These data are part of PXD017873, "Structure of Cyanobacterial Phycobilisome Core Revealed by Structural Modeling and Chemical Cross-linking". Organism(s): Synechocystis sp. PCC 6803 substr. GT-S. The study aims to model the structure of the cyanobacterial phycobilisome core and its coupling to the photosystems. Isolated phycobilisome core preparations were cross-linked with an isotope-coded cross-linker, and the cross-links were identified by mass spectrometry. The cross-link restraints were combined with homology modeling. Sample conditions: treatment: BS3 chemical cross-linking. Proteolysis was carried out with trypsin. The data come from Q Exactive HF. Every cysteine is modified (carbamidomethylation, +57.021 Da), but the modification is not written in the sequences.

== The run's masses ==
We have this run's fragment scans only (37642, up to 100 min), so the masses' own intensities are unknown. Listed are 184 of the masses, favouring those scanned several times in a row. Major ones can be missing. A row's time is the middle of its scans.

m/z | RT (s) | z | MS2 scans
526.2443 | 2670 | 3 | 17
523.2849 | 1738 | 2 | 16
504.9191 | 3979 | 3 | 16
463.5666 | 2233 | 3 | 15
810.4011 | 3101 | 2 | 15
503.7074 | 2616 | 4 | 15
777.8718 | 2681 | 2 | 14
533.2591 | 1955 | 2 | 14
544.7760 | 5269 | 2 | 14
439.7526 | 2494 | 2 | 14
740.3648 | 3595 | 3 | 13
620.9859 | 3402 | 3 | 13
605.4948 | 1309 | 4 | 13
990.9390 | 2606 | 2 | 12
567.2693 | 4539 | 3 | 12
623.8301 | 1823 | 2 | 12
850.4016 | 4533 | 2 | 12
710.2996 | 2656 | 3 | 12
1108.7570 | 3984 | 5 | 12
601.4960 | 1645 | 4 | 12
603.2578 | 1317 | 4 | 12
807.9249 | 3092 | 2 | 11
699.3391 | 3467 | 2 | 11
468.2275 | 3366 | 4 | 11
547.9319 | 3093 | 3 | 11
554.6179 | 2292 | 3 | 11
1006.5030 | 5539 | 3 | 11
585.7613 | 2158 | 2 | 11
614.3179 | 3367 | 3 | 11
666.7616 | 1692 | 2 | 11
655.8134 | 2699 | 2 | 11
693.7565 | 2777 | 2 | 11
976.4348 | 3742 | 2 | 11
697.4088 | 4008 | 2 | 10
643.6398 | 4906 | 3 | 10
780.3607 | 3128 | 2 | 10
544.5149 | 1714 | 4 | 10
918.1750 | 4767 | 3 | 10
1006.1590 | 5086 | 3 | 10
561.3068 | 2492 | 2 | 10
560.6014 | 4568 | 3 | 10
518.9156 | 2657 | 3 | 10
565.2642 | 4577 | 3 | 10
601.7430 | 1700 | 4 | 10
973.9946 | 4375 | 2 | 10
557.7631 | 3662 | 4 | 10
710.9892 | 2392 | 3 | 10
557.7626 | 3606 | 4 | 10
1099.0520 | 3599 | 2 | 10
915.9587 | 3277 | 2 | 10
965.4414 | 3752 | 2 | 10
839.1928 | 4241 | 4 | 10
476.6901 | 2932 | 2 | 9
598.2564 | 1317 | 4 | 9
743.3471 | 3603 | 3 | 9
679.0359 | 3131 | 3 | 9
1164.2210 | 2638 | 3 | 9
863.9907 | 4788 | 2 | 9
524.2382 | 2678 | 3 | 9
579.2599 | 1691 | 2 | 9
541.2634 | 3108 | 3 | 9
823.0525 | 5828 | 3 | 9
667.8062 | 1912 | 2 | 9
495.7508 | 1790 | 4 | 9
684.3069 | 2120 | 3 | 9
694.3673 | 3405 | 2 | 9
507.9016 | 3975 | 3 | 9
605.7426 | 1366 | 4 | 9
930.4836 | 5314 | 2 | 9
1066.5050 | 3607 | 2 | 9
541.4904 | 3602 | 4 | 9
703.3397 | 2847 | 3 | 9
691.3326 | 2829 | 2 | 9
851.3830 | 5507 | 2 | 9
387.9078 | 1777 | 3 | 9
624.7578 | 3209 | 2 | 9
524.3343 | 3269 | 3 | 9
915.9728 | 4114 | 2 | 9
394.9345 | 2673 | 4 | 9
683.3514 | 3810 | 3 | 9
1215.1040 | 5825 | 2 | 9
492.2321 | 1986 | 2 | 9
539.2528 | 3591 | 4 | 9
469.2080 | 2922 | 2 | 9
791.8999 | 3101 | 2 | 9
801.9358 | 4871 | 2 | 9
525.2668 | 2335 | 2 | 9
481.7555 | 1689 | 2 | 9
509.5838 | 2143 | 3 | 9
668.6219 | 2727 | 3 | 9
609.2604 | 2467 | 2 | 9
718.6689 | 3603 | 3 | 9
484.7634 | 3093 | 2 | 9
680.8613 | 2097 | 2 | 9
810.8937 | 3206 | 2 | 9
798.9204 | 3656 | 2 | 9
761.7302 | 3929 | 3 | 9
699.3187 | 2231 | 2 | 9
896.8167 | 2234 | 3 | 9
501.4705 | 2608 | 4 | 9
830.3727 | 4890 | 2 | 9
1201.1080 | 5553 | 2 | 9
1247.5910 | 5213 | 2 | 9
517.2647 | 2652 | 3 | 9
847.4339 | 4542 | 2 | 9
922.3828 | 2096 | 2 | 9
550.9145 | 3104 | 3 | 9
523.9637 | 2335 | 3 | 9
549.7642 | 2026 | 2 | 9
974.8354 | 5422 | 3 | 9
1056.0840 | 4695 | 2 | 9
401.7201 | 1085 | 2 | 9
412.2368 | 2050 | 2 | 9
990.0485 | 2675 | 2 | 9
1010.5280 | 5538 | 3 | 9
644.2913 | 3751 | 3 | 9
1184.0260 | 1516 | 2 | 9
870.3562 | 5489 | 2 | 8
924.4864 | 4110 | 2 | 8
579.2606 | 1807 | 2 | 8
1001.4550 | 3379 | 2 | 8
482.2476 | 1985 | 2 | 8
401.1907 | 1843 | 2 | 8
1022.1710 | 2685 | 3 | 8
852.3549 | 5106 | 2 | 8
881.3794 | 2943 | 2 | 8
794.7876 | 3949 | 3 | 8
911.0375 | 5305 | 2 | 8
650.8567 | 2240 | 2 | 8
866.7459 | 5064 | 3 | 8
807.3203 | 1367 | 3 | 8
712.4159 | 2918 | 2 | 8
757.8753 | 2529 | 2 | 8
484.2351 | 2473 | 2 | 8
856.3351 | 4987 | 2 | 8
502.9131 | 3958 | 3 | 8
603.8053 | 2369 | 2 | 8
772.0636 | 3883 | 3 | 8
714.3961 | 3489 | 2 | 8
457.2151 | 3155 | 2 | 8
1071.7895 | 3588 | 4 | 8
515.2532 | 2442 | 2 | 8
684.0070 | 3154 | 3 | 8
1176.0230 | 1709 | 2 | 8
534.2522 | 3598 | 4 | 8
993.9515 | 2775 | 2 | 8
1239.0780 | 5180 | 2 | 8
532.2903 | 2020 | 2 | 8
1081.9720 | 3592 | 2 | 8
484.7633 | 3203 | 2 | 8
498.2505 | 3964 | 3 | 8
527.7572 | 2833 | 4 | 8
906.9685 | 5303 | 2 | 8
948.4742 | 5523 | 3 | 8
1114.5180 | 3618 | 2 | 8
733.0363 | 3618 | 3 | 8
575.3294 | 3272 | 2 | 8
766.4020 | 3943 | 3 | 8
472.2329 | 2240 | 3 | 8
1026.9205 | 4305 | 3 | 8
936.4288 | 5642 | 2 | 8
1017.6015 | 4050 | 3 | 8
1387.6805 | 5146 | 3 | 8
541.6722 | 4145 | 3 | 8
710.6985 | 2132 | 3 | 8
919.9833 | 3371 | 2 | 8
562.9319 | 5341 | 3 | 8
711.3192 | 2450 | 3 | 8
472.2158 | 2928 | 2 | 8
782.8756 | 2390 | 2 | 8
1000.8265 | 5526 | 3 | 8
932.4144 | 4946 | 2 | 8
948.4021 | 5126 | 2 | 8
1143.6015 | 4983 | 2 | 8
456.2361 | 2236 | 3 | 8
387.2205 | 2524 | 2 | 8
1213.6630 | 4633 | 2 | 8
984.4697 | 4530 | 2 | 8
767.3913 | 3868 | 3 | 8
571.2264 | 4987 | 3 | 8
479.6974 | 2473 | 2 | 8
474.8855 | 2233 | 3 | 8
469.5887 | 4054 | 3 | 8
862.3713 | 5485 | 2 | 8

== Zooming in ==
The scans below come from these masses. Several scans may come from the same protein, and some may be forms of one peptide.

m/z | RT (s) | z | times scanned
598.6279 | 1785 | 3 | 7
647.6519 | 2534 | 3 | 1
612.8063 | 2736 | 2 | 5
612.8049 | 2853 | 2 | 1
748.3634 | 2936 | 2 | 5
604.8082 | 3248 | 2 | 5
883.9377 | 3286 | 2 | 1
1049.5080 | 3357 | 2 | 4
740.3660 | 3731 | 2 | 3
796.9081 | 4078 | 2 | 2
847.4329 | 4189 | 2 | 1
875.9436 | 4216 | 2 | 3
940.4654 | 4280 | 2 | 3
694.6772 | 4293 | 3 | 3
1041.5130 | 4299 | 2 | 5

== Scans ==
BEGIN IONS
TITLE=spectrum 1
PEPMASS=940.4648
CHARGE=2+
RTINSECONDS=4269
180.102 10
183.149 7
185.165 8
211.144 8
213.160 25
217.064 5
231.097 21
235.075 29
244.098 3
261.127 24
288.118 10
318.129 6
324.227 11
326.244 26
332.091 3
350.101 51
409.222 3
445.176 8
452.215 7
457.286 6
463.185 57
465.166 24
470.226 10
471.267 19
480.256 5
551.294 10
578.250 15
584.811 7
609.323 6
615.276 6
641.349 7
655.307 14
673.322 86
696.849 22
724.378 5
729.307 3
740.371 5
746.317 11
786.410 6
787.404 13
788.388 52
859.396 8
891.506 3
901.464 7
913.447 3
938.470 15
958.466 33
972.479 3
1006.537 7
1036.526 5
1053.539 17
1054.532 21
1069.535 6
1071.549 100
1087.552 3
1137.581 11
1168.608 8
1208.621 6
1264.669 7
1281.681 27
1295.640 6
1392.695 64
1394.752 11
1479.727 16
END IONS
Plausible peptides:
  EGTLSPSAMDNLIAAAYR - 99%
Source protein: Photosystem I-associated linker protein CpcL (cpcL, P74625)
What each peak is:
* 288.118 = b(3)+
* 409.222 = y(3)+
* 470.226 = b(5)-H2O+
* 480.256 = y(4)+
* 551.294 = y(5)+
* 696.849 = y(13)++
* 740.371 = y(14)++
* 788.388 = y(15)-NH3++
* 891.506 = y(8)+
* 1006.537 = y(9)+
* 1137.581 = y(10)+
* 1208.621 = y(11)+
* 1295.640 = y(12)+
* 1392.695 = y(13)+
* 1479.727 = y(14)+

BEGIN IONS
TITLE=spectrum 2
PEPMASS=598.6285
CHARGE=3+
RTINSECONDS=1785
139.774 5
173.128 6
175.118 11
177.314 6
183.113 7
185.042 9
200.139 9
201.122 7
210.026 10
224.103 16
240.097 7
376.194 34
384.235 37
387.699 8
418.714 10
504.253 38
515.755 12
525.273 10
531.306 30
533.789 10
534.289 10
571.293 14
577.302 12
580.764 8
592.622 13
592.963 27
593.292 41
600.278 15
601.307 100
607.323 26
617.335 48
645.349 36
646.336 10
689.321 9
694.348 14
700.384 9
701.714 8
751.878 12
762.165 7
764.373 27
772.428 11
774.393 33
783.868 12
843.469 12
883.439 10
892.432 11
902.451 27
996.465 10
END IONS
Plausible peptides:
  RQVFNEQQM[Oxidation]IQSNR - 99%
Source protein: Photosystem I-associated linker protein CpcL (cpcL, P74625)
What each peak is:
* 175.118 = y(1)+
* 376.194 = y(3)+
* 384.235 = b(3)+
* 387.699 = b(6)++
* 504.253 = y(4)+
* 515.755 = b(8)++
* 531.306 = b(4)+
* 580.764 = b(9)-NH3++
* 592.622 = p-H2O+++
* 592.963 = p-NH3+++
* 593.292 = p-NH3+++ isotope
* 617.335 = y(5)+
* 645.349 = b(5)+
* 764.373 = y(6)+
* 774.393 = b(6)+
* 892.432 = y(7)+
* 902.451 = b(7)+

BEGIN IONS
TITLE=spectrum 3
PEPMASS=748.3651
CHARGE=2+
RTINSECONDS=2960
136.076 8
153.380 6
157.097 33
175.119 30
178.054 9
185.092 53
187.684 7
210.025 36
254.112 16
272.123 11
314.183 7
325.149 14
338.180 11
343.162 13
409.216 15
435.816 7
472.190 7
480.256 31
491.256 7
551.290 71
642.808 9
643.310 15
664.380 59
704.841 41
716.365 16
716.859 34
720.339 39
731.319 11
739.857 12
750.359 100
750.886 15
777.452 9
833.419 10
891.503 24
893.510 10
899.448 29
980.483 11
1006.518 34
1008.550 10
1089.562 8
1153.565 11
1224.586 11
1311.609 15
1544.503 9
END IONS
Relative to scan 1, the neutral mass is about 384.20 Da lighter. The peaks in common include that scan's y(3)+, y(4)+, y(5)+, y(8)+ and y(9)+.
Plausible peptides:
  SPSAM[Oxidation]DNLIAAAYR - 99%
Source protein: Photosystem I-associated linker protein CpcL (cpcL, P74625)
What each peak is:
* 136.076 = Y immonium
* 157.097 = a(2)+
* 175.119 = y(1)+
* 185.092 = b(2)+
* 254.112 = b(3)-H2O+
* 272.123 = b(3)+
* 325.149 = b(4)-H2O+
* 338.180 = y(2)+
* 343.162 = b(4)+
* 409.216 = y(3)+
* 472.190 = b(5)-H2O+
* 480.256 = y(4)+
* 551.290 = y(5)+
* 664.380 = y(6)+
* 704.841 = y(13)++
* 716.365 = p-CH4SO++
* 739.857 = p-NH3++
* 777.452 = y(7)+
* 891.503 = y(8)+
* 1006.518 = y(9)+
* 1089.562 = y(10)-CH4SO+
* 1153.565 = y(10)+
* 1224.586 = y(11)+

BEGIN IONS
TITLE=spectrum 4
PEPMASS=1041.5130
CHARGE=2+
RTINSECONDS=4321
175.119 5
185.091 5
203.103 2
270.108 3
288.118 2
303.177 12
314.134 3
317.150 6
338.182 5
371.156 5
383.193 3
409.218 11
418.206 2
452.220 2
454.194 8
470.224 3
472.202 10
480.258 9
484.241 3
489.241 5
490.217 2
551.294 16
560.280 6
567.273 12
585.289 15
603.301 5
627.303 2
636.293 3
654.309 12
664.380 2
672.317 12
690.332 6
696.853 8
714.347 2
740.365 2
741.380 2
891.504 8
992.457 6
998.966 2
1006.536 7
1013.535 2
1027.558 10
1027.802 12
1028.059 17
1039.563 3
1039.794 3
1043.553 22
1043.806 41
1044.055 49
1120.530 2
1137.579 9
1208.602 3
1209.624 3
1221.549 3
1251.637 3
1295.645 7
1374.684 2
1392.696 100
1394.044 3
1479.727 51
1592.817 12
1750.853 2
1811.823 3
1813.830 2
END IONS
Relative to scan 1, the neutral mass is about 202.10 Da heavier. The peaks in common include scan 1's y(9)+, y(10)+, y(11)+, y(12)+, y(13)+, y(13)++, y(14)+ and y(14)++. Shifted by that mass: that scan's b(3)+ to 490.217 (b(5)+ here).
Plausible peptides:
  TTEGTLSPSAMDNLIAAAYR - 99%
Source protein: Photosystem I-associated linker protein CpcL (cpcL, P74625)
What each peak is:
* 175.119 = y(1)+
* 185.091 = b(2)-H2O+
* 203.103 = b(2)+
* 270.108 = internal-TEG-H2O
* 288.118 = internal-TEG
* 314.134 = b(3)-H2O+
* 338.182 = y(2)+
* 371.156 = b(4)-H2O+
* 409.218 = y(3)+
* 472.202 = b(5)-H2O+
* 480.258 = y(4)+
* 490.217 = b(5)+
* 551.294 = y(5)+
* 560.280 = y(10)-H2O++
* 585.289 = b(6)-H2O+
* 603.301 = b(6)+
* 664.380 = y(6)+
* 672.317 = b(7)-H2O+
* 690.332 = b(7)+
* 696.853 = y(13)++
* 740.365 = y(14)++
* 891.504 = y(8)+
* 1006.536 = y(9)+
* 1120.530 = y(10)-NH3+
* 1137.579 = y(10)+
* 1208.602 = y(11)+
* 1295.645 = y(12)+
* 1374.684 = y(13)-H2O+
* 1392.696 = y(13)+
* 1479.727 = y(14)+
* 1592.817 = y(15)+

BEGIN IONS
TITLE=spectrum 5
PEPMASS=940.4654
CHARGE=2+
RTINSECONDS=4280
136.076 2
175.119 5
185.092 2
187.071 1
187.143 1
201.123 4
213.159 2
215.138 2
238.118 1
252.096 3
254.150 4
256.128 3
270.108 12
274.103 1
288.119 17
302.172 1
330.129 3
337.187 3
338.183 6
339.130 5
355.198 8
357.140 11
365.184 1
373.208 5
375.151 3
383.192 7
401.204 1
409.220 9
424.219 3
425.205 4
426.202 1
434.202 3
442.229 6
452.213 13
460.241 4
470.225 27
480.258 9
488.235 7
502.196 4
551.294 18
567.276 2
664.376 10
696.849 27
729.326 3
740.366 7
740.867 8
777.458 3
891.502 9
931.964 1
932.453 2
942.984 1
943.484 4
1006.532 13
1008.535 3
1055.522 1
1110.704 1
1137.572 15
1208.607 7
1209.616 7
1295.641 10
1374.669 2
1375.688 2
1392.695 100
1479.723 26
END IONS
The same precursor as scan 1 and at about the same time. The peaks in common include scan 1's y(9)+, y(10)+, y(11)+, y(12)+, y(13)+, y(13)++, y(14)+ and y(14)++.
Plausible peptides:
  EGTLSPSAMDNLIAAAYR - 99%
Source protein: Photosystem I-associated linker protein CpcL (cpcL, P74625)
What each peak is:
* 136.076 = Y immonium
* 175.119 = y(1)+
* 185.092 = internal-SP
* 187.071 = b(2)+
* 187.143 = internal-TL-CO
* 201.123 = internal-LS
* 215.138 = internal-TL
* 238.118 = internal-PSA-H2O
* 256.128 = internal-PSA
* 270.108 = b(3)-H2O+
* 288.119 = b(3)+
* 302.172 = internal-TLS
* 338.183 = y(2)+
* 373.208 = a(4)+
* 383.192 = b(4)-H2O+
* 401.204 = b(4)+
* 409.220 = y(3)+
* 460.241 = a(5)+
* 470.225 = b(5)-H2O+
* 480.258 = y(4)+
* 488.235 = b(5)+
* 502.196 = internal-PSAMD
* 551.294 = y(5)+
* 567.276 = b(6)-H2O+
* 664.376 = y(6)+
* 696.849 = y(13)++
* 740.366 = y(14)++
* 740.867 = y(14)++ isotope
* 777.458 = y(7)+
* 891.502 = y(8)+
* 1006.532 = y(9)+
* 1137.572 = y(10)+
* 1208.607 = y(11)+
* 1209.616 = y(11)+ isotope
* 1295.641 = y(12)+
* 1374.669 = y(13)-H2O+
* 1392.695 = y(13)+
* 1479.723 = y(14)+

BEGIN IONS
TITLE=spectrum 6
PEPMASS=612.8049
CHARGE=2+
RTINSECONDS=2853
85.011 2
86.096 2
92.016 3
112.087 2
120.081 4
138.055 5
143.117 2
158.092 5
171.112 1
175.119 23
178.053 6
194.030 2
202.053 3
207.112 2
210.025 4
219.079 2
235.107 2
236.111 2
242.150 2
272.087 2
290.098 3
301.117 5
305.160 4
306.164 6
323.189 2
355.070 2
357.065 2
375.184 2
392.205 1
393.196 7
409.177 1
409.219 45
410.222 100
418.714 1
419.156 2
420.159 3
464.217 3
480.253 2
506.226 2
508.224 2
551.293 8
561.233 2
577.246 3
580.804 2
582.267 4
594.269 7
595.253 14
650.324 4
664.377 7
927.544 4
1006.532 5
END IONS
Compared with scan 3, the neutral mass is about 271.12 Da lighter. Recurring here: scan 3's y(1)+, y(3)+, y(4)+, y(5)+, y(6)+ and y(9)+.
Plausible peptides:
  AM[Oxidation]DNLIAAAYR - 99%
Source protein: Photosystem I-associated linker protein CpcL (cpcL, P74625)
What each peak is:
* 86.096 = L/I immonium
* 112.087 = R-NH3 immonium
* 158.092 = y(1)-NH3+
* 175.119 = y(1)+
* 219.079 = b(2)+
* 409.219 = y(3)+
* 480.253 = y(4)+
* 551.293 = y(5)+
* 561.233 = b(5)+
* 580.804 = p-CH4SO++
* 664.377 = y(6)+
* 1006.532 = y(9)+

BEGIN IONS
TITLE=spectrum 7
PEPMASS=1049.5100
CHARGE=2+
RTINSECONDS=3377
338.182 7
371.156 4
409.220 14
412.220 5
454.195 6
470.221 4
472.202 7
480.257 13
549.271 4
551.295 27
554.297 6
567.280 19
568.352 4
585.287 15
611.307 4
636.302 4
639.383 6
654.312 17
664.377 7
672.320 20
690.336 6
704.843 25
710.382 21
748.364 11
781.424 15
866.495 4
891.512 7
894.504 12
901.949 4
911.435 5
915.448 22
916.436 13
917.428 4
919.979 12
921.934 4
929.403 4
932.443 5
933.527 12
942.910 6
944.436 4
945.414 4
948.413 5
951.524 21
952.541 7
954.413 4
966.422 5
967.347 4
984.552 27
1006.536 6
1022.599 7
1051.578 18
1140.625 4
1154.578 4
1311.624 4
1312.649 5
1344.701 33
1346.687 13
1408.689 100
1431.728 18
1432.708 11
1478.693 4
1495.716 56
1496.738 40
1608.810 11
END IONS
Compared with scan 4, this peptide measures about 15.99 Da heavier. Shared peaks include scan 4's b(7)+, y(2)+, y(3)+, y(4)+, y(5)+, y(6)+, y(8)+ and y(9)+. Moved by the same mass, divided by the ion's charge: that scan's y(12)+ to 1311.624, y(13)+ to 1408.689, y(13)++ to 704.843, y(14)+ to 1495.716, y(14)++ to 748.364.
Plausible peptides:
  TTEGTLSPSAM[Oxidation]DNLIAAAYR - 99%
Source protein: Photosystem I-associated linker protein CpcL (cpcL, P74625)
What each peak is:
* 338.182 = y(2)+
* 371.156 = b(4)-H2O+
* 409.220 = y(3)+
* 472.202 = b(5)-H2O+
* 480.257 = y(4)+
* 551.295 = y(5)+
* 585.287 = b(6)-H2O+
* 664.377 = y(6)+
* 672.320 = b(7)-H2O+
* 690.336 = b(7)+
* 704.843 = y(13)++
* 748.364 = y(14)++
* 891.512 = y(8)+
* 1006.536 = y(9)+
* 1311.624 = y(12)+
* 1408.689 = y(13)+
* 1431.728 = y(14)-CH4SO+
* 1478.693 = y(14)-NH3+
* 1495.716 = y(14)+
* 1608.810 = y(15)+

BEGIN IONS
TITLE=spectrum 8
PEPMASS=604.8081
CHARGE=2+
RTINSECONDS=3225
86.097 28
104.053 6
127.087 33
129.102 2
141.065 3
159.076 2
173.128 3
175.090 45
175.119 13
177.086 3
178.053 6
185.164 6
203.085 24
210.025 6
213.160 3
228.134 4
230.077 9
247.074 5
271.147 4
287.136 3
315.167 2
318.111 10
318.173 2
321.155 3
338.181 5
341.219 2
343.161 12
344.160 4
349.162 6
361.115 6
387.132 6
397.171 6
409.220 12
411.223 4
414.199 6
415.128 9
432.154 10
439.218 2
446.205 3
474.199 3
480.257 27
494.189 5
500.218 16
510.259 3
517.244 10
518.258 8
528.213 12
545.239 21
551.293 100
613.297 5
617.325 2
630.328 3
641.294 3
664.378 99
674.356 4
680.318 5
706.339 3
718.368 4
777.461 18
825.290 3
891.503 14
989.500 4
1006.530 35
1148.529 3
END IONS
Against scan 6, the neutral mass is about 15.99 Da lighter. Shared peaks include that scan's y(1)+, y(3)+, y(4)+, y(5)+, y(6)+ and y(9)+. Moved by the same mass: scan 6's b(2)+ to 203.085, b(5)+ to 545.239.
Plausible peptides:
  AMDNLIAAAYR - 99%
Source protein: Photosystem I-associated linker protein CpcL (cpcL, P74625)
What each peak is:
* 86.097 = L/I immonium
* 104.053 = M immonium
* 175.090 = a(2)+
* 175.119 = y(1)+
* 203.085 = b(2)+
* 228.134 = internal-NL
* 230.077 = internal-DN
* 247.074 = internal-MD
* 318.111 = b(3)+
* 321.155 = y(2)-NH3+
* 338.181 = y(2)+
* 341.219 = internal-NLI
* 343.161 = internal-DNL
* 361.115 = internal-MDN
* 409.220 = y(3)+
* 415.128 = b(4)-NH3+
* 432.154 = b(4)+
* 474.199 = internal-MDNL
* 480.257 = y(4)+
* 517.244 = a(5)+
* 528.213 = b(5)-NH3+
* 545.239 = b(5)+
* 551.293 = y(5)+
* 641.294 = b(6)-NH3+
* 664.378 = y(6)+
* 777.461 = y(7)+
* 891.503 = y(8)+
* 989.500 = y(9)-NH3+
* 1006.530 = y(9)+

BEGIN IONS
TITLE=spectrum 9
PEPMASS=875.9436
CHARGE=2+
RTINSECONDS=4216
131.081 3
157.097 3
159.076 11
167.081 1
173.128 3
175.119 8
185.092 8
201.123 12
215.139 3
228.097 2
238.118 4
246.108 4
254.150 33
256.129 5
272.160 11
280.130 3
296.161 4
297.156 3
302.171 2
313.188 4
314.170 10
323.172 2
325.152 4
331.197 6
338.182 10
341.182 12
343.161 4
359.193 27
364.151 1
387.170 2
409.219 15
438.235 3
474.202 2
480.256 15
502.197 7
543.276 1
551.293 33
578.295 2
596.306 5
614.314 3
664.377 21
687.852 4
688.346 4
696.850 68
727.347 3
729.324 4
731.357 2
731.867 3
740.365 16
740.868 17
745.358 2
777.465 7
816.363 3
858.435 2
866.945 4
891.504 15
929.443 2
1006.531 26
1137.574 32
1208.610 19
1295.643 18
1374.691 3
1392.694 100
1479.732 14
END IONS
Relative to scan 1, this peptide measures about 129.04 Da lighter. Recurring here: scan 1's y(9)+, y(10)+, y(11)+, y(12)+, y(13)+, y(13)++, y(14)+ and y(14)++. Shifted by that mass: that scan's b(3)+ to 159.076 (b(2)+ here).
Plausible peptides:
  GTLSPSAMDNLIAAAYR - 99%
Source protein: Photosystem I-associated linker protein CpcL (cpcL, P74625)
What each peak is:
* 131.081 = a(2)+
* 157.097 = internal-SP-CO
* 159.076 = b(2)+
* 167.081 = internal-SP-H2O
* 173.128 = internal-LS-CO
* 175.119 = y(1)+
* 185.092 = internal-SP
* 201.123 = internal-LS
* 215.139 = internal-TL
* 238.118 = internal-PSA-H2O
* 254.150 = b(3)-H2O+
* 256.129 = internal-PSA
* 272.160 = b(3)+
* 302.171 = internal-TLS
* 331.197 = a(4)+
* 338.182 = y(2)+
* 341.182 = b(4)-H2O+
* 343.161 = internal-DNL
* 359.193 = b(4)+
* 387.170 = internal-PSAM
* 409.219 = y(3)+
* 438.235 = b(5)-H2O+
* 474.202 = internal-MDNL
* 480.256 = y(4)+
* 502.197 = internal-PSAMD
* 543.276 = b(6)+
* 551.293 = y(5)+
* 596.306 = b(7)-H2O+
* 614.314 = b(7)+
* 664.377 = y(6)+
* 696.850 = y(13)++
* 727.347 = b(8)-H2O+
* 731.357 = y(14)-H2O++
* 740.365 = y(14)++
* 740.868 = y(14)++ isotope
* 745.358 = b(8)+
* 777.465 = y(7)+
* 866.945 = p-H2O++
* 891.504 = y(8)+
* 1006.531 = y(9)+
* 1137.574 = y(10)+
* 1208.610 = y(11)+
* 1295.643 = y(12)+
* 1374.691 = y(13)-H2O+
* 1392.694 = y(13)+
* 1479.732 = y(14)+

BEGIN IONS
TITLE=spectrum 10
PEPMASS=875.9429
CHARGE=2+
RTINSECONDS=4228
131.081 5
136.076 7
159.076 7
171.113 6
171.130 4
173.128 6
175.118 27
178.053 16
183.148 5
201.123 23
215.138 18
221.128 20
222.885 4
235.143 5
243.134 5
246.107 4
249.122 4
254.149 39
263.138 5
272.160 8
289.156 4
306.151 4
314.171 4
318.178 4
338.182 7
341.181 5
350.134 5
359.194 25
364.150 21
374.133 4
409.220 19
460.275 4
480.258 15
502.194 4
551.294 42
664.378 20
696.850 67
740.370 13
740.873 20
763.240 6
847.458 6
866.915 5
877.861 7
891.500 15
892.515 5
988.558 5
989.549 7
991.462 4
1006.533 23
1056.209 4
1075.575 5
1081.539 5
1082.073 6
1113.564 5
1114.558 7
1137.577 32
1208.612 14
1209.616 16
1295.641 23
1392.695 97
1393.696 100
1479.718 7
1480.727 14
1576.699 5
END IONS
The same precursor as scan 9 and at about the same time. Recurring here: scan 9's y(9)+, y(10)+, y(11)+, y(12)+, y(13)+, y(13)++, y(14)+ and y(14)++.
Plausible peptides:
  GTLSPSAMDNLIAAAYR - 99%
Source protein: Photosystem I-associated linker protein CpcL (cpcL, P74625)
What each peak is:
* 131.081 = a(2)+
* 136.076 = Y immonium
* 159.076 = b(2)+
* 173.128 = internal-LS-CO
* 175.118 = y(1)+
* 201.123 = internal-LS
* 215.138 = internal-TL
* 254.149 = b(3)-H2O+
* 272.160 = b(3)+
* 338.182 = y(2)+
* 341.181 = b(4)-H2O+
* 359.194 = b(4)+
* 409.220 = y(3)+
* 480.258 = y(4)+
* 502.194 = internal-PSAMD
* 551.294 = y(5)+
* 664.378 = y(6)+
* 696.850 = y(13)++
* 740.370 = y(14)++
* 740.873 = y(14)++ isotope
* 891.500 = y(8)+
* 1006.533 = y(9)+
* 1137.577 = y(10)+
* 1208.612 = y(11)+
* 1209.616 = y(11)+ isotope
* 1295.641 = y(12)+
* 1392.695 = y(13)+
* 1393.696 = y(13)+ isotope
* 1479.718 = y(14)+

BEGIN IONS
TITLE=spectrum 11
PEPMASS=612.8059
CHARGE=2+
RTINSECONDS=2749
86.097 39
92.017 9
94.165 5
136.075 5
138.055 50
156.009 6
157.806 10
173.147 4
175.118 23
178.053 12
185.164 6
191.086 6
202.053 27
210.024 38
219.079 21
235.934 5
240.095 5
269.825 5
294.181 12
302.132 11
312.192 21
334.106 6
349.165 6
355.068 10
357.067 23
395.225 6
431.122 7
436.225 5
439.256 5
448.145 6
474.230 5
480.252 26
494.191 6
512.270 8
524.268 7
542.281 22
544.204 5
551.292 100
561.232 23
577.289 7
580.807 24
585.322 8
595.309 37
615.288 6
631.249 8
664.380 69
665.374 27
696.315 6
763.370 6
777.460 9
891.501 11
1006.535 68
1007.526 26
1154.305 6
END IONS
Same precursor as scan 6, but 2 min earlier. Shared peaks include that scan's b(2)+, b(5)+, y(1)+, y(4)+, y(5)+, y(6)+ and y(9)+.
Plausible peptides:
  AM[Oxidation]DNLIAAAYR - 99%
Source protein: Photosystem I-associated linker protein CpcL (cpcL, P74625)
What each peak is:
* 86.097 = L/I immonium
* 136.075 = Y immonium
* 175.118 = y(1)+
* 191.086 = a(2)+
* 219.079 = b(2)+
* 334.106 = b(3)+
* 431.122 = b(4)-NH3+
* 448.145 = b(4)+
* 480.252 = y(4)+
* 544.204 = b(5)-NH3+
* 551.292 = y(5)+
* 561.232 = b(5)+
* 577.289 = y(10)++
* 580.807 = p-CH4SO++
* 664.380 = y(6)+
* 777.460 = y(7)+
* 891.501 = y(8)+
* 1006.535 = y(9)+

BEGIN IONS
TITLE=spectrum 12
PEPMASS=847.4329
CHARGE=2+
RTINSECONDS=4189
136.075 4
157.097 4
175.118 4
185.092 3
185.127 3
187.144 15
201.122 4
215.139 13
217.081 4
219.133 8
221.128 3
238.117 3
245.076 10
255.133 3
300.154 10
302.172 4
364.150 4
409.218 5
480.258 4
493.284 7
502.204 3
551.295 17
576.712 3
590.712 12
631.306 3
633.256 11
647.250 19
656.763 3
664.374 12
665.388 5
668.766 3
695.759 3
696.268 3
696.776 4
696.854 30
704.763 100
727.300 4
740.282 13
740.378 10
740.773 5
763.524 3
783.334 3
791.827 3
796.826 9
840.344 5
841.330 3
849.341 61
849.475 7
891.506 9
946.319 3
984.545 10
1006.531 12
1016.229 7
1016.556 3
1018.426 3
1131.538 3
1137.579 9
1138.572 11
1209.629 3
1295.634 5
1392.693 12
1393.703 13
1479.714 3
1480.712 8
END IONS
Against scan 10, the neutral mass is about 57.02 Da lighter. Shared peaks include that scan's y(8)+, y(9)+, y(10)+, y(12)+, y(13)+, y(13)++, y(14)+ and y(14)++. Shifted by that mass: that scan's b(3)+ to 215.139 (b(2)+ here), b(4)+ to 302.172 (b(3)+ here).
Plausible peptides:
  TLSPSAMDNLIAAAYR - 99%
Source protein: Photosystem I-associated linker protein CpcL (cpcL, P74625)
What each peak is:
* 136.075 = Y immonium
* 175.118 = y(1)+
* 187.144 = a(2)+
* 215.139 = b(2)+
* 302.172 = b(3)+
* 409.218 = y(3)+
* 480.258 = y(4)+
* 551.295 = y(5)+
* 664.374 = y(6)+
* 696.854 = y(13)++
* 740.378 = y(14)++
* 891.506 = y(8)+
* 1006.531 = y(9)+
* 1137.579 = y(10)+
* 1295.634 = y(12)+
* 1392.693 = y(13)+
* 1393.703 = y(13)+ isotope
* 1479.714 = y(14)+

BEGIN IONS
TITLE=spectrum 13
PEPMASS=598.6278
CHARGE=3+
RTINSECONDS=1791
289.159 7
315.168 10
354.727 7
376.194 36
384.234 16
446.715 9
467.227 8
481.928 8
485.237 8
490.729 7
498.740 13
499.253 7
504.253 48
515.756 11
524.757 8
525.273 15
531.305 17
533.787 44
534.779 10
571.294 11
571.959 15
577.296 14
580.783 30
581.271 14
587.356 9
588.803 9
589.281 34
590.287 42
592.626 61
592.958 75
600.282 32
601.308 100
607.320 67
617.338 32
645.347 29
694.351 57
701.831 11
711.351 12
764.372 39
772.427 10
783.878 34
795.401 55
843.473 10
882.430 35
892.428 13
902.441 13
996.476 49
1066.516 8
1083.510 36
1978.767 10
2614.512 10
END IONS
Same precursor as scan 2 and at about the same time. The peaks in common include that scan's b(5)+, b(7)+, b(8)++, y(3)+, y(4)+, y(5)+, y(6)+ and y(7)+.
Plausible peptides:
  RQVFNEQQM[Oxidation]IQSNR - 99%
Source protein: Photosystem I-associated linker protein CpcL (cpcL, P74625)
What each peak is:
* 289.159 = y(2)+
* 376.194 = y(3)+
* 384.234 = b(3)+
* 446.715 = y(7)++
* 504.253 = y(4)+
* 515.756 = b(8)++
* 531.305 = b(4)+
* 577.296 = p-CH4SO+++
* 589.281 = b(9)++
* 592.626 = p-H2O+++
* 592.958 = p-NH3+++
* 617.338 = y(5)+
* 645.347 = b(5)+
* 764.372 = y(6)+
* 892.428 = y(7)+
* 902.441 = b(7)+

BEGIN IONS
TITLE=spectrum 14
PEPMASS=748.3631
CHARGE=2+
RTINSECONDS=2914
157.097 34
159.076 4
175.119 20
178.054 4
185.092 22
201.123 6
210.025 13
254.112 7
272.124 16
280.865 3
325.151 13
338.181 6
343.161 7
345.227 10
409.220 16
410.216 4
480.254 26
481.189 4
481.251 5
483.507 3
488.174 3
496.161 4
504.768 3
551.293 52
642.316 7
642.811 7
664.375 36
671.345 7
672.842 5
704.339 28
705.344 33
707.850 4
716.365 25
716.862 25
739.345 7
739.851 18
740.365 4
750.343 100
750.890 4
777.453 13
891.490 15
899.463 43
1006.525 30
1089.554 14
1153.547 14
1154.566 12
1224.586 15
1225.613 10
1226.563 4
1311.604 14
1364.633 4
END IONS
The same precursor as scan 3. The peaks in common include scan 3's y(4)+, y(5)+, y(6)+, y(7)+, y(8)+, y(9)+, y(10)+ and y(11)+.
Plausible peptides:
  SPSAM[Oxidation]DNLIAAAYR - 99%
Source protein: Photosystem I-associated linker protein CpcL (cpcL, P74625)
What each peak is:
* 157.097 = a(2)+
* 159.076 = internal-SA
* 175.119 = y(1)+
* 185.092 = b(2)+
* 254.112 = b(3)-H2O+
* 272.124 = b(3)+
* 325.151 = b(4)-H2O+
* 338.181 = y(2)+
* 343.161 = b(4)+
* 409.220 = y(3)+
* 480.254 = y(4)+
* 551.293 = y(5)+
* 664.375 = y(6)+
* 716.365 = p-CH4SO++
* 716.862 = p-CH4SO++ isotope
* 739.345 = p-H2O++
* 739.851 = p-NH3++
* 777.453 = y(7)+
* 891.490 = y(8)+
* 1006.525 = y(9)+
* 1153.547 = y(10)+
* 1224.586 = y(11)+

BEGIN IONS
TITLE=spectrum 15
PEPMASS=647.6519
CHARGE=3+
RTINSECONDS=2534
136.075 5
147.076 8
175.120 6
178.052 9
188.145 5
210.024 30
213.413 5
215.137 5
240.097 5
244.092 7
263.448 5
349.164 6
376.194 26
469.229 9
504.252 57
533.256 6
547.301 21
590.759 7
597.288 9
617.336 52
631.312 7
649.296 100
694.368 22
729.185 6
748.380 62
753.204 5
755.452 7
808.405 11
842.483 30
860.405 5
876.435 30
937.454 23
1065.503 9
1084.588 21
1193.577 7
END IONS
Relative to scan 2, the neutral mass is about 147.07 Da heavier. Shared peaks include scan 2's y(1)+, y(3)+, y(4)+ and y(5)+.
Plausible peptides:
  YRQVFNEQQMIQSNR - 99%
Source protein: Photosystem I-associated linker protein CpcL (cpcL, P74625)
What each peak is:
* 136.075 = Y immonium
* 175.120 = y(1)+
* 244.092 = internal-NE
* 376.194 = y(3)+
* 469.229 = b(7)++
* 504.252 = y(4)+
* 533.256 = b(8)++
* 547.301 = b(4)+
* 597.288 = b(9)++
* 617.336 = y(5)+
* 694.368 = b(5)+
* 748.380 = y(6)+
* 808.405 = b(6)+
* 876.435 = y(7)+
* 937.454 = b(7)+
* 1065.503 = b(8)+
* 1193.577 = b(9)+

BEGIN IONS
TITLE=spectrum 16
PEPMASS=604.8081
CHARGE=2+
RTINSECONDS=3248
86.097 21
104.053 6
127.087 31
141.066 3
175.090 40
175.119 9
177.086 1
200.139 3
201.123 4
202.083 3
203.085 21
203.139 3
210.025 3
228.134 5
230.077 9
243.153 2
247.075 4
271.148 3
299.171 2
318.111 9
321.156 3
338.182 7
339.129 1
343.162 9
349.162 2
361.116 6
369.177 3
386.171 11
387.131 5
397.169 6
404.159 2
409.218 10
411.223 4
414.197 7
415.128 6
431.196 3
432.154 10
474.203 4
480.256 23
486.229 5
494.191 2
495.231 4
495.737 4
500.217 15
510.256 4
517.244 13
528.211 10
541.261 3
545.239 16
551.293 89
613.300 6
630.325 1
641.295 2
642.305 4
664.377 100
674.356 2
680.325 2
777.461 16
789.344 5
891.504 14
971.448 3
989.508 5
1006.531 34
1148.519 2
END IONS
The same precursor as scan 8 and at about the same time. Shared peaks include that scan's y(2)+, y(3)+, y(4)+, y(5)+, y(6)+, y(7)+, y(8)+ and y(9)+.
Plausible peptides:
  AMDNLIAAAYR - 99%
Source protein: Photosystem I-associated linker protein CpcL (cpcL, P74625)
What each peak is:
* 86.097 = L/I immonium
* 104.053 = M immonium
* 175.090 = a(2)+
* 175.119 = y(1)+
* 200.139 = internal-NL-CO
* 202.083 = internal-DN-CO
* 203.085 = b(2)+
* 228.134 = internal-NL
* 230.077 = internal-DN
* 247.075 = internal-MD
* 318.111 = b(3)+
* 321.156 = y(2)-NH3+
* 338.182 = y(2)+
* 343.162 = internal-DNL
* 361.116 = internal-MDN
* 404.159 = a(4)+
* 409.218 = y(3)+
* 415.128 = b(4)-NH3+
* 432.154 = b(4)+
* 474.203 = internal-MDNL
* 480.256 = y(4)+
* 517.244 = a(5)+
* 528.211 = b(5)-NH3+
* 545.239 = b(5)+
* 551.293 = y(5)+
* 641.295 = b(6)-NH3+
* 664.377 = y(6)+
* 777.461 = y(7)+
* 891.504 = y(8)+
* 989.508 = y(9)-NH3+
* 1006.531 = y(9)+

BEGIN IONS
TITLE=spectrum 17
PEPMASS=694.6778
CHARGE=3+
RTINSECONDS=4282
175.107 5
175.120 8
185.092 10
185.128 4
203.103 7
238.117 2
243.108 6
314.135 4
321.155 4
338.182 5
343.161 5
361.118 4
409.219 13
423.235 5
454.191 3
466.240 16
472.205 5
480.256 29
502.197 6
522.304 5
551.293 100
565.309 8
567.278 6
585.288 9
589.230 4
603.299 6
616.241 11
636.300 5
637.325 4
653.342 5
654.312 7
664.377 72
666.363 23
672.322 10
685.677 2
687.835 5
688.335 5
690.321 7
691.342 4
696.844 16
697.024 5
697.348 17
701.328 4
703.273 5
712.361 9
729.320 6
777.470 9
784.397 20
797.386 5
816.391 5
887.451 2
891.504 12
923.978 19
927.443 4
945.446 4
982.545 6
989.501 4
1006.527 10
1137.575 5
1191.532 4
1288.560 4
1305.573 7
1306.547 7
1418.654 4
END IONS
Same neutral mass as scan 4, at another charge. Shared peaks include that scan's y(3)+, y(4)+, y(5)+, y(6)+, y(8)+, y(9)+, y(10)+ and y(13)++.
Plausible peptides:
  TTEGTLSPSAMDNLIAAAYR - 99%
Source protein: Photosystem I-associated linker protein CpcL (cpcL, P74625)
What each peak is:
* 175.107 = a(2)+
* 175.120 = y(1)+
* 185.092 = b(2)-H2O+
* 185.128 = internal-IA
* 203.103 = b(2)+
* 314.135 = b(3)-H2O+
* 321.155 = y(2)-NH3+
* 338.182 = y(2)+
* 343.161 = internal-DNL
* 361.118 = internal-MDN
* 409.219 = y(3)+
* 472.205 = b(5)-H2O+
* 480.256 = y(4)+
* 502.197 = internal-PSAMD
* 551.293 = y(5)+
* 585.288 = b(6)-H2O+
* 603.299 = b(6)+
* 616.241 = internal-PSAMDN
* 664.377 = y(6)+
* 672.322 = b(7)-H2O+
* 687.835 = y(13)-H2O++
* 688.335 = y(13)-NH3++
* 690.321 = b(7)+
* 696.844 = y(13)++
* 697.348 = y(13)++ isotope
* 777.470 = y(7)+
* 891.504 = y(8)+
* 927.443 = b(10)-H2O+
* 945.446 = b(10)+
* 989.501 = y(9)-NH3+
* 1006.527 = y(9)+
* 1137.575 = y(10)+
* 1191.532 = b(12)+
* 1288.560 = b(13)-NH3+
* 1305.573 = b(13)+
* 1418.654 = b(14)+

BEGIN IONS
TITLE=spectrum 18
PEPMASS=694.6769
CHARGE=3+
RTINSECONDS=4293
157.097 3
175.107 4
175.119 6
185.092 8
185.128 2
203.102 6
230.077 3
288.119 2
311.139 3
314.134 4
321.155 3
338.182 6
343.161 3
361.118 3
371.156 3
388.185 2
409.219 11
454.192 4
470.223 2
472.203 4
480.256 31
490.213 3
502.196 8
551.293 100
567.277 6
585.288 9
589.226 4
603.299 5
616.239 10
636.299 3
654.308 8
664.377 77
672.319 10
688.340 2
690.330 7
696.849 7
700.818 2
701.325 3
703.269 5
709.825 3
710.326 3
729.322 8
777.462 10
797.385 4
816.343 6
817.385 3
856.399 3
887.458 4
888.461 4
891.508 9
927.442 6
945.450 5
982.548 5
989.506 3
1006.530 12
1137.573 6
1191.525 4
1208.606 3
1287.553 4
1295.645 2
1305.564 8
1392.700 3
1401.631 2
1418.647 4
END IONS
Same neutral mass as scan 4, at another charge and at about the same time. Shared peaks include that scan's y(6)+, y(8)+, y(9)+, y(10)+, y(11)+, y(12)+, y(13)+ and y(13)++.
Plausible peptides:
  TTEGTLSPSAMDNLIAAAYR - 99%
Source protein: Photosystem I-associated linker protein CpcL (cpcL, P74625)
What each peak is:
* 175.107 = a(2)+
* 175.119 = y(1)+
* 185.092 = b(2)-H2O+
* 185.128 = internal-IA
* 203.102 = b(2)+
* 230.077 = internal-DN
* 288.119 = internal-TEG
* 314.134 = b(3)-H2O+
* 321.155 = y(2)-NH3+
* 338.182 = y(2)+
* 343.161 = internal-DNL
* 361.118 = internal-MDN
* 371.156 = b(4)-H2O+
* 409.219 = y(3)+
* 472.203 = b(5)-H2O+
* 480.256 = y(4)+
* 490.213 = b(5)+
* 502.196 = internal-PSAMD
* 551.293 = y(5)+
* 585.288 = b(6)-H2O+
* 603.299 = b(6)+
* 616.239 = internal-PSAMDN
* 664.377 = y(6)+
* 672.319 = b(7)-H2O+
* 688.340 = y(13)-NH3++
* 690.330 = b(7)+
* 696.849 = y(13)++
* 777.462 = y(7)+
* 856.399 = b(9)-H2O+
* 891.508 = y(8)+
* 927.442 = b(10)-H2O+
* 945.450 = b(10)+
* 989.506 = y(9)-NH3+
* 1006.530 = y(9)+
* 1137.573 = y(10)+
* 1191.525 = b(12)+
* 1208.606 = y(11)+
* 1287.553 = b(13)-H2O+
* 1295.645 = y(12)+
* 1305.564 = b(13)+
* 1392.700 = y(13)+
* 1401.631 = b(14)-NH3+
* 1418.647 = b(14)+

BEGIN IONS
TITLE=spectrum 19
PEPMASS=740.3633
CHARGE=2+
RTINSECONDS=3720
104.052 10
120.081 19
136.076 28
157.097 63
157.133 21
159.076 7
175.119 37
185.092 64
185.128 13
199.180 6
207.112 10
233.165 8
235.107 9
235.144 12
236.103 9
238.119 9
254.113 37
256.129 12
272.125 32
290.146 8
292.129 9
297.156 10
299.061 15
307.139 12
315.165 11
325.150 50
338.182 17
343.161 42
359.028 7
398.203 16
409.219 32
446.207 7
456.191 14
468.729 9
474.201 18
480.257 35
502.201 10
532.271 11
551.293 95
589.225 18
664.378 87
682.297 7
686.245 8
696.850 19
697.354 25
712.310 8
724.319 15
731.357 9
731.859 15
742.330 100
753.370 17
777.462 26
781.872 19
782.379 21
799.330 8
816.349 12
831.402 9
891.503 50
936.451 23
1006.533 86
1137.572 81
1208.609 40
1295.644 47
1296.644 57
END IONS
Relative to scan 14, this peptide measures about 16.00 Da lighter. Shared peaks include scan 14's y(2)+, y(3)+, y(4)+, y(5)+, y(6)+, y(7)+, y(8)+ and y(9)+. Shifted by that mass: scan 14's y(10)+ to 1137.572, y(11)+ to 1208.609.
Plausible peptides:
  SPSAMDNLIAAAYR - 99%
Source protein: Photosystem I-associated linker protein CpcL (cpcL, P74625)
What each peak is:
* 104.052 = M immonium
* 136.076 = Y immonium
* 157.097 = a(2)+
* 157.133 = internal-IA-CO
* 159.076 = internal-SA
* 175.119 = y(1)+
* 185.092 = b(2)+
* 185.128 = internal-IA
* 207.112 = internal-AY-CO
* 235.107 = internal-AY
* 238.119 = internal-PSA-H2O
* 254.113 = b(3)-H2O+
* 256.129 = internal-PSA
* 272.125 = b(3)+
* 315.165 = a(4)+
* 325.150 = b(4)-H2O+
* 338.182 = y(2)+
* 343.161 = b(4)+
* 409.219 = y(3)+
* 446.207 = a(5)+
* 456.191 = b(5)-H2O+
* 474.201 = b(5)+
* 480.257 = y(4)+
* 551.293 = y(5)+
* 589.225 = b(6)+
* 664.378 = y(6)+
* 686.245 = b(7)-NH3+
* 696.850 = y(13)++
* 697.354 = y(13)++ isotope
* 731.357 = p-H2O++
* 731.859 = p-NH3++
* 777.462 = y(7)+
* 799.330 = b(8)-NH3+
* 816.349 = b(8)+
* 891.503 = y(8)+
* 1006.533 = y(9)+
* 1137.572 = y(10)+
* 1208.609 = y(11)+
* 1295.644 = y(12)+
* 1296.644 = y(12)+ isotope

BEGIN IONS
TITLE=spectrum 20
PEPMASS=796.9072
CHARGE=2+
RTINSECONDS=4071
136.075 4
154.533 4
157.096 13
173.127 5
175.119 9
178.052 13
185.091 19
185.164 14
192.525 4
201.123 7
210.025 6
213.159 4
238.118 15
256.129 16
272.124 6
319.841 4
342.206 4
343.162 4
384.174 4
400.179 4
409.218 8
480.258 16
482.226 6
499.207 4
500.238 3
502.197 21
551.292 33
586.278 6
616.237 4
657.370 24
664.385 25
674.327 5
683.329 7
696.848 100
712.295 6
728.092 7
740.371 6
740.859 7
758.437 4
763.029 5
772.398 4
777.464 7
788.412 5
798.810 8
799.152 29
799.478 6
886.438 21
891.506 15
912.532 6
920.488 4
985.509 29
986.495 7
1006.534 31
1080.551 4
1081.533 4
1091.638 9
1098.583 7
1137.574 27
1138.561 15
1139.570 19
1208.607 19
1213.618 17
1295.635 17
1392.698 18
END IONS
Compared with scan 12, the neutral mass is about 101.05 Da lighter. The peaks in common include scan 12's y(6)+, y(8)+, y(9)+, y(10)+, y(12)+, y(13)+, y(13)++ and y(14)++. Moved by the same mass: scan 12's b(3)+ to 201.123 (b(2)+ here).
Plausible peptides:
  LSPSAMDNLIAAAYR - 99%
Source protein: Photosystem I-associated linker protein CpcL (cpcL, P74625)
What each peak is:
* 136.075 = Y immonium
* 157.096 = internal-SP-CO
* 173.127 = a(2)+
* 175.119 = y(1)+
* 185.091 = internal-SP
* 201.123 = b(2)+
* 238.118 = internal-PSA-H2O
* 256.129 = internal-PSA
* 272.124 = internal-SPS
* 343.162 = internal-DNL
* 409.218 = y(3)+
* 480.258 = y(4)+
* 502.197 = internal-PSAMD
* 551.292 = y(5)+
* 616.237 = internal-PSAMDN
* 664.385 = y(6)+
* 696.848 = y(13)++
* 740.371 = y(14)++
* 777.464 = y(7)+
* 891.506 = y(8)+
* 1006.534 = y(9)+
* 1137.574 = y(10)+
* 1208.607 = y(11)+
* 1295.635 = y(12)+
* 1392.698 = y(13)+

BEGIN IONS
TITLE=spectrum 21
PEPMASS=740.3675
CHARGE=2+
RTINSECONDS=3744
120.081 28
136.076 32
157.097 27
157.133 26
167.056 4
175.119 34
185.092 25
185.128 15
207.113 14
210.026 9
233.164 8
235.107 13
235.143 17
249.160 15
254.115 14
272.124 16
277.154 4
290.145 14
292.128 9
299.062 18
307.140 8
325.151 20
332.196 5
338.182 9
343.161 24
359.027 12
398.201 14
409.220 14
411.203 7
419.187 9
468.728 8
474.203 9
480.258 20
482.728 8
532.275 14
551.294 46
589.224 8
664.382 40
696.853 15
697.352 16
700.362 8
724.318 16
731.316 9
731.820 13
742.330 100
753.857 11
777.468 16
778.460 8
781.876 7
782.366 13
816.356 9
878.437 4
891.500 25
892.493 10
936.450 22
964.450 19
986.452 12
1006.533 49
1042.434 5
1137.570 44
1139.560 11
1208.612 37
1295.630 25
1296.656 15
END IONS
Same precursor as scan 19 and at about the same time. Shared peaks include that scan's y(6)+, y(7)+, y(8)+, y(9)+, y(10)+, y(11)+, y(12)+ and y(13)++.
Plausible peptides:
  SPSAMDNLIAAAYR - 99%
Source protein: Photosystem I-associated linker protein CpcL (cpcL, P74625)
What each peak is:
* 136.076 = Y immonium
* 157.097 = a(2)+
* 157.133 = internal-IA-CO
* 175.119 = y(1)+
* 185.092 = b(2)+
* 185.128 = internal-IA
* 207.113 = internal-AY-CO
* 235.107 = internal-AY
* 254.115 = b(3)-H2O+
* 272.124 = b(3)+
* 325.151 = b(4)-H2O+
* 338.182 = y(2)+
* 343.161 = b(4)+
* 409.220 = y(3)+
* 474.203 = b(5)+
* 480.258 = y(4)+
* 551.294 = y(5)+
* 589.224 = b(6)+
* 664.382 = y(6)+
* 696.853 = y(13)++
* 697.352 = y(13)++ isotope
* 777.468 = y(7)+
* 816.356 = b(8)+
* 891.500 = y(8)+
* 1006.533 = y(9)+
* 1137.570 = y(10)+
* 1208.612 = y(11)+
* 1295.630 = y(12)+

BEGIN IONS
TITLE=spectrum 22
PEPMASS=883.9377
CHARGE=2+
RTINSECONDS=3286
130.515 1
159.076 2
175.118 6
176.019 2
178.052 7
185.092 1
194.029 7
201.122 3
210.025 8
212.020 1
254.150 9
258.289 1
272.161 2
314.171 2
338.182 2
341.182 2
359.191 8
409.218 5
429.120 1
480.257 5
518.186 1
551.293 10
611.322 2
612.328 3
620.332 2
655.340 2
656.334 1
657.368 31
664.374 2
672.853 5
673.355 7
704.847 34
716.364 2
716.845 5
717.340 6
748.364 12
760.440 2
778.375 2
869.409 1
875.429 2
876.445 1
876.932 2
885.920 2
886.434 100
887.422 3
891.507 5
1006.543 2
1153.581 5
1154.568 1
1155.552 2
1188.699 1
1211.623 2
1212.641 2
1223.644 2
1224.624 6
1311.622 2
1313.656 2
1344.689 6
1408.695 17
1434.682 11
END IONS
Relative to scan 9, this peptide measures about 15.99 Da heavier. Shared peaks include that scan's y(1)+, y(2)+, y(3)+, y(4)+, y(5)+, y(6)+, y(8)+ and y(9)+. Shifted by that mass, divided by the ion's charge: that scan's y(10)+ to 1153.581, y(11)+ to 1224.624, y(12)+ to 1311.622, y(13)+ to 1408.695, y(13)++ to 704.847.
Plausible peptides:
  GTLSPSAM[Oxidation]DNLIAAAYR - 99%
Source protein: Photosystem I-associated linker protein CpcL (cpcL, P74625)
What each peak is:
* 159.076 = b(2)+
* 175.118 = y(1)+
* 254.150 = b(3)-H2O+
* 272.161 = b(3)+
* 338.182 = y(2)+
* 341.182 = b(4)-H2O+
* 359.191 = b(4)+
* 409.218 = y(3)+
* 480.257 = y(4)+
* 551.293 = y(5)+
* 656.334 = y(12)++
* 664.374 = y(6)+
* 672.853 = y(13)-CH4SO++
* 673.355 = y(13)-CH4SO++ isotope
* 704.847 = y(13)++
* 716.364 = y(14)-CH4SO++
* 748.364 = y(14)++
* 760.440 = y(7)-NH3+
* 875.429 = p-NH3++
* 891.507 = y(8)+
* 1006.543 = y(9)+
* 1153.581 = y(10)+
* 1224.624 = y(11)+
* 1311.622 = y(12)+
* 1344.689 = y(13)-CH4SO+
* 1408.695 = y(13)+

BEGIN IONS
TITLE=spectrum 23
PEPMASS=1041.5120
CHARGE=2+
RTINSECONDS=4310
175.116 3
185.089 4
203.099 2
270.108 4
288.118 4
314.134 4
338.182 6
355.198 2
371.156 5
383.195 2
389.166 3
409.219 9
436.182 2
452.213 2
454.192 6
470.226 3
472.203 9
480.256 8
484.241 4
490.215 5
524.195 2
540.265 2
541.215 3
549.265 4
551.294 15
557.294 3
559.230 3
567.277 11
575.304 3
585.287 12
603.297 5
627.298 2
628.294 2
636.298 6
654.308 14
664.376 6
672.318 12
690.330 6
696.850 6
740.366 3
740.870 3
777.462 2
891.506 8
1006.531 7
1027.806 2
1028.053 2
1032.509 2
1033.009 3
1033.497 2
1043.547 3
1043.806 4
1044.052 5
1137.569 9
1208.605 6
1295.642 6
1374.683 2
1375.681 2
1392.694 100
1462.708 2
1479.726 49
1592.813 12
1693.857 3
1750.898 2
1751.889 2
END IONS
Same neutral mass as scan 18, in a different charge state and at about the same time. The peaks in common include scan 18's y(7)+, y(8)+, y(9)+, y(10)+, y(11)+, y(12)+, y(13)+ and y(13)++.
Plausible peptides:
  TTEGTLSPSAMDNLIAAAYR - 99%
Source protein: Photosystem I-associated linker protein CpcL (cpcL, P74625)
What each peak is:
* 175.116 = y(1)+
* 185.089 = b(2)-H2O+
* 203.099 = b(2)+
* 270.108 = internal-TEG-H2O
* 288.118 = internal-TEG
* 314.134 = b(3)-H2O+
* 338.182 = y(2)+
* 371.156 = b(4)-H2O+
* 389.166 = b(4)+
* 409.219 = y(3)+
* 472.203 = b(5)-H2O+
* 480.256 = y(4)+
* 490.215 = b(5)+
* 551.294 = y(5)+
* 575.304 = a(6)+
* 585.287 = b(6)-H2O+
* 603.297 = b(6)+
* 664.376 = y(6)+
* 672.318 = b(7)-H2O+
* 690.330 = b(7)+
* 696.850 = y(13)++
* 740.366 = y(14)++
* 740.870 = y(14)++ isotope
* 777.462 = y(7)+
* 891.506 = y(8)+
* 1006.531 = y(9)+
* 1032.509 = p-H2O++
* 1033.009 = p-H2O++ isotope
* 1137.569 = y(10)+
* 1208.605 = y(11)+
* 1295.642 = y(12)+
* 1374.683 = y(13)-H2O+
* 1375.681 = y(13)-H2O+ isotope
* 1392.694 = y(13)+
* 1462.708 = y(14)-NH3+
* 1479.726 = y(14)+
* 1592.813 = y(15)+
* 1693.857 = y(16)+

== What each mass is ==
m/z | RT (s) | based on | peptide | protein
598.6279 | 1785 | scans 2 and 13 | RQVFNEQQM[Oxidation]IQSNR | cpcL
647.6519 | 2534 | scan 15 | YRQVFNEQQMIQSNR | cpcL
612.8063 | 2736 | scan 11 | AM[Oxidation]DNLIAAAYR | cpcL
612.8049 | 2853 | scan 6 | AM[Oxidation]DNLIAAAYR | cpcL
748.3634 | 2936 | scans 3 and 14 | SPSAM[Oxidation]DNLIAAAYR | cpcL
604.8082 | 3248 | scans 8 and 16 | AMDNLIAAAYR | cpcL
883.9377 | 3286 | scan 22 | GTLSPSAM[Oxidation]DNLIAAAYR | cpcL
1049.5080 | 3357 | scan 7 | TTEGTLSPSAM[Oxidation]DNLIAAAYR | cpcL
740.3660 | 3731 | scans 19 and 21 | SPSAMDNLIAAAYR | cpcL
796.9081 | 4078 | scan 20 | LSPSAMDNLIAAAYR | cpcL
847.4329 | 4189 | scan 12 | TLSPSAMDNLIAAAYR | cpcL
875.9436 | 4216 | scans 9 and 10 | GTLSPSAMDNLIAAAYR | cpcL
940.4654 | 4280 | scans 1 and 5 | EGTLSPSAMDNLIAAAYR | cpcL
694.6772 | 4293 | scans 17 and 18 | TTEGTLSPSAMDNLIAAAYR | cpcL
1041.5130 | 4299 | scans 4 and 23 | TTEGTLSPSAMDNLIAAAYR | cpcL

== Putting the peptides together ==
- Scans 1, 2, 3, 4, 5, 6, 7, 8, 9, 10, 11, 12, 13, 14, 15, 16, 17, 18, 19, 20, 21, 22 and 23: 9 peptides of Photosystem I-associated linker protein CpcL (cpcL, P74625). These scans cover residues 32-64 of its 249 residues.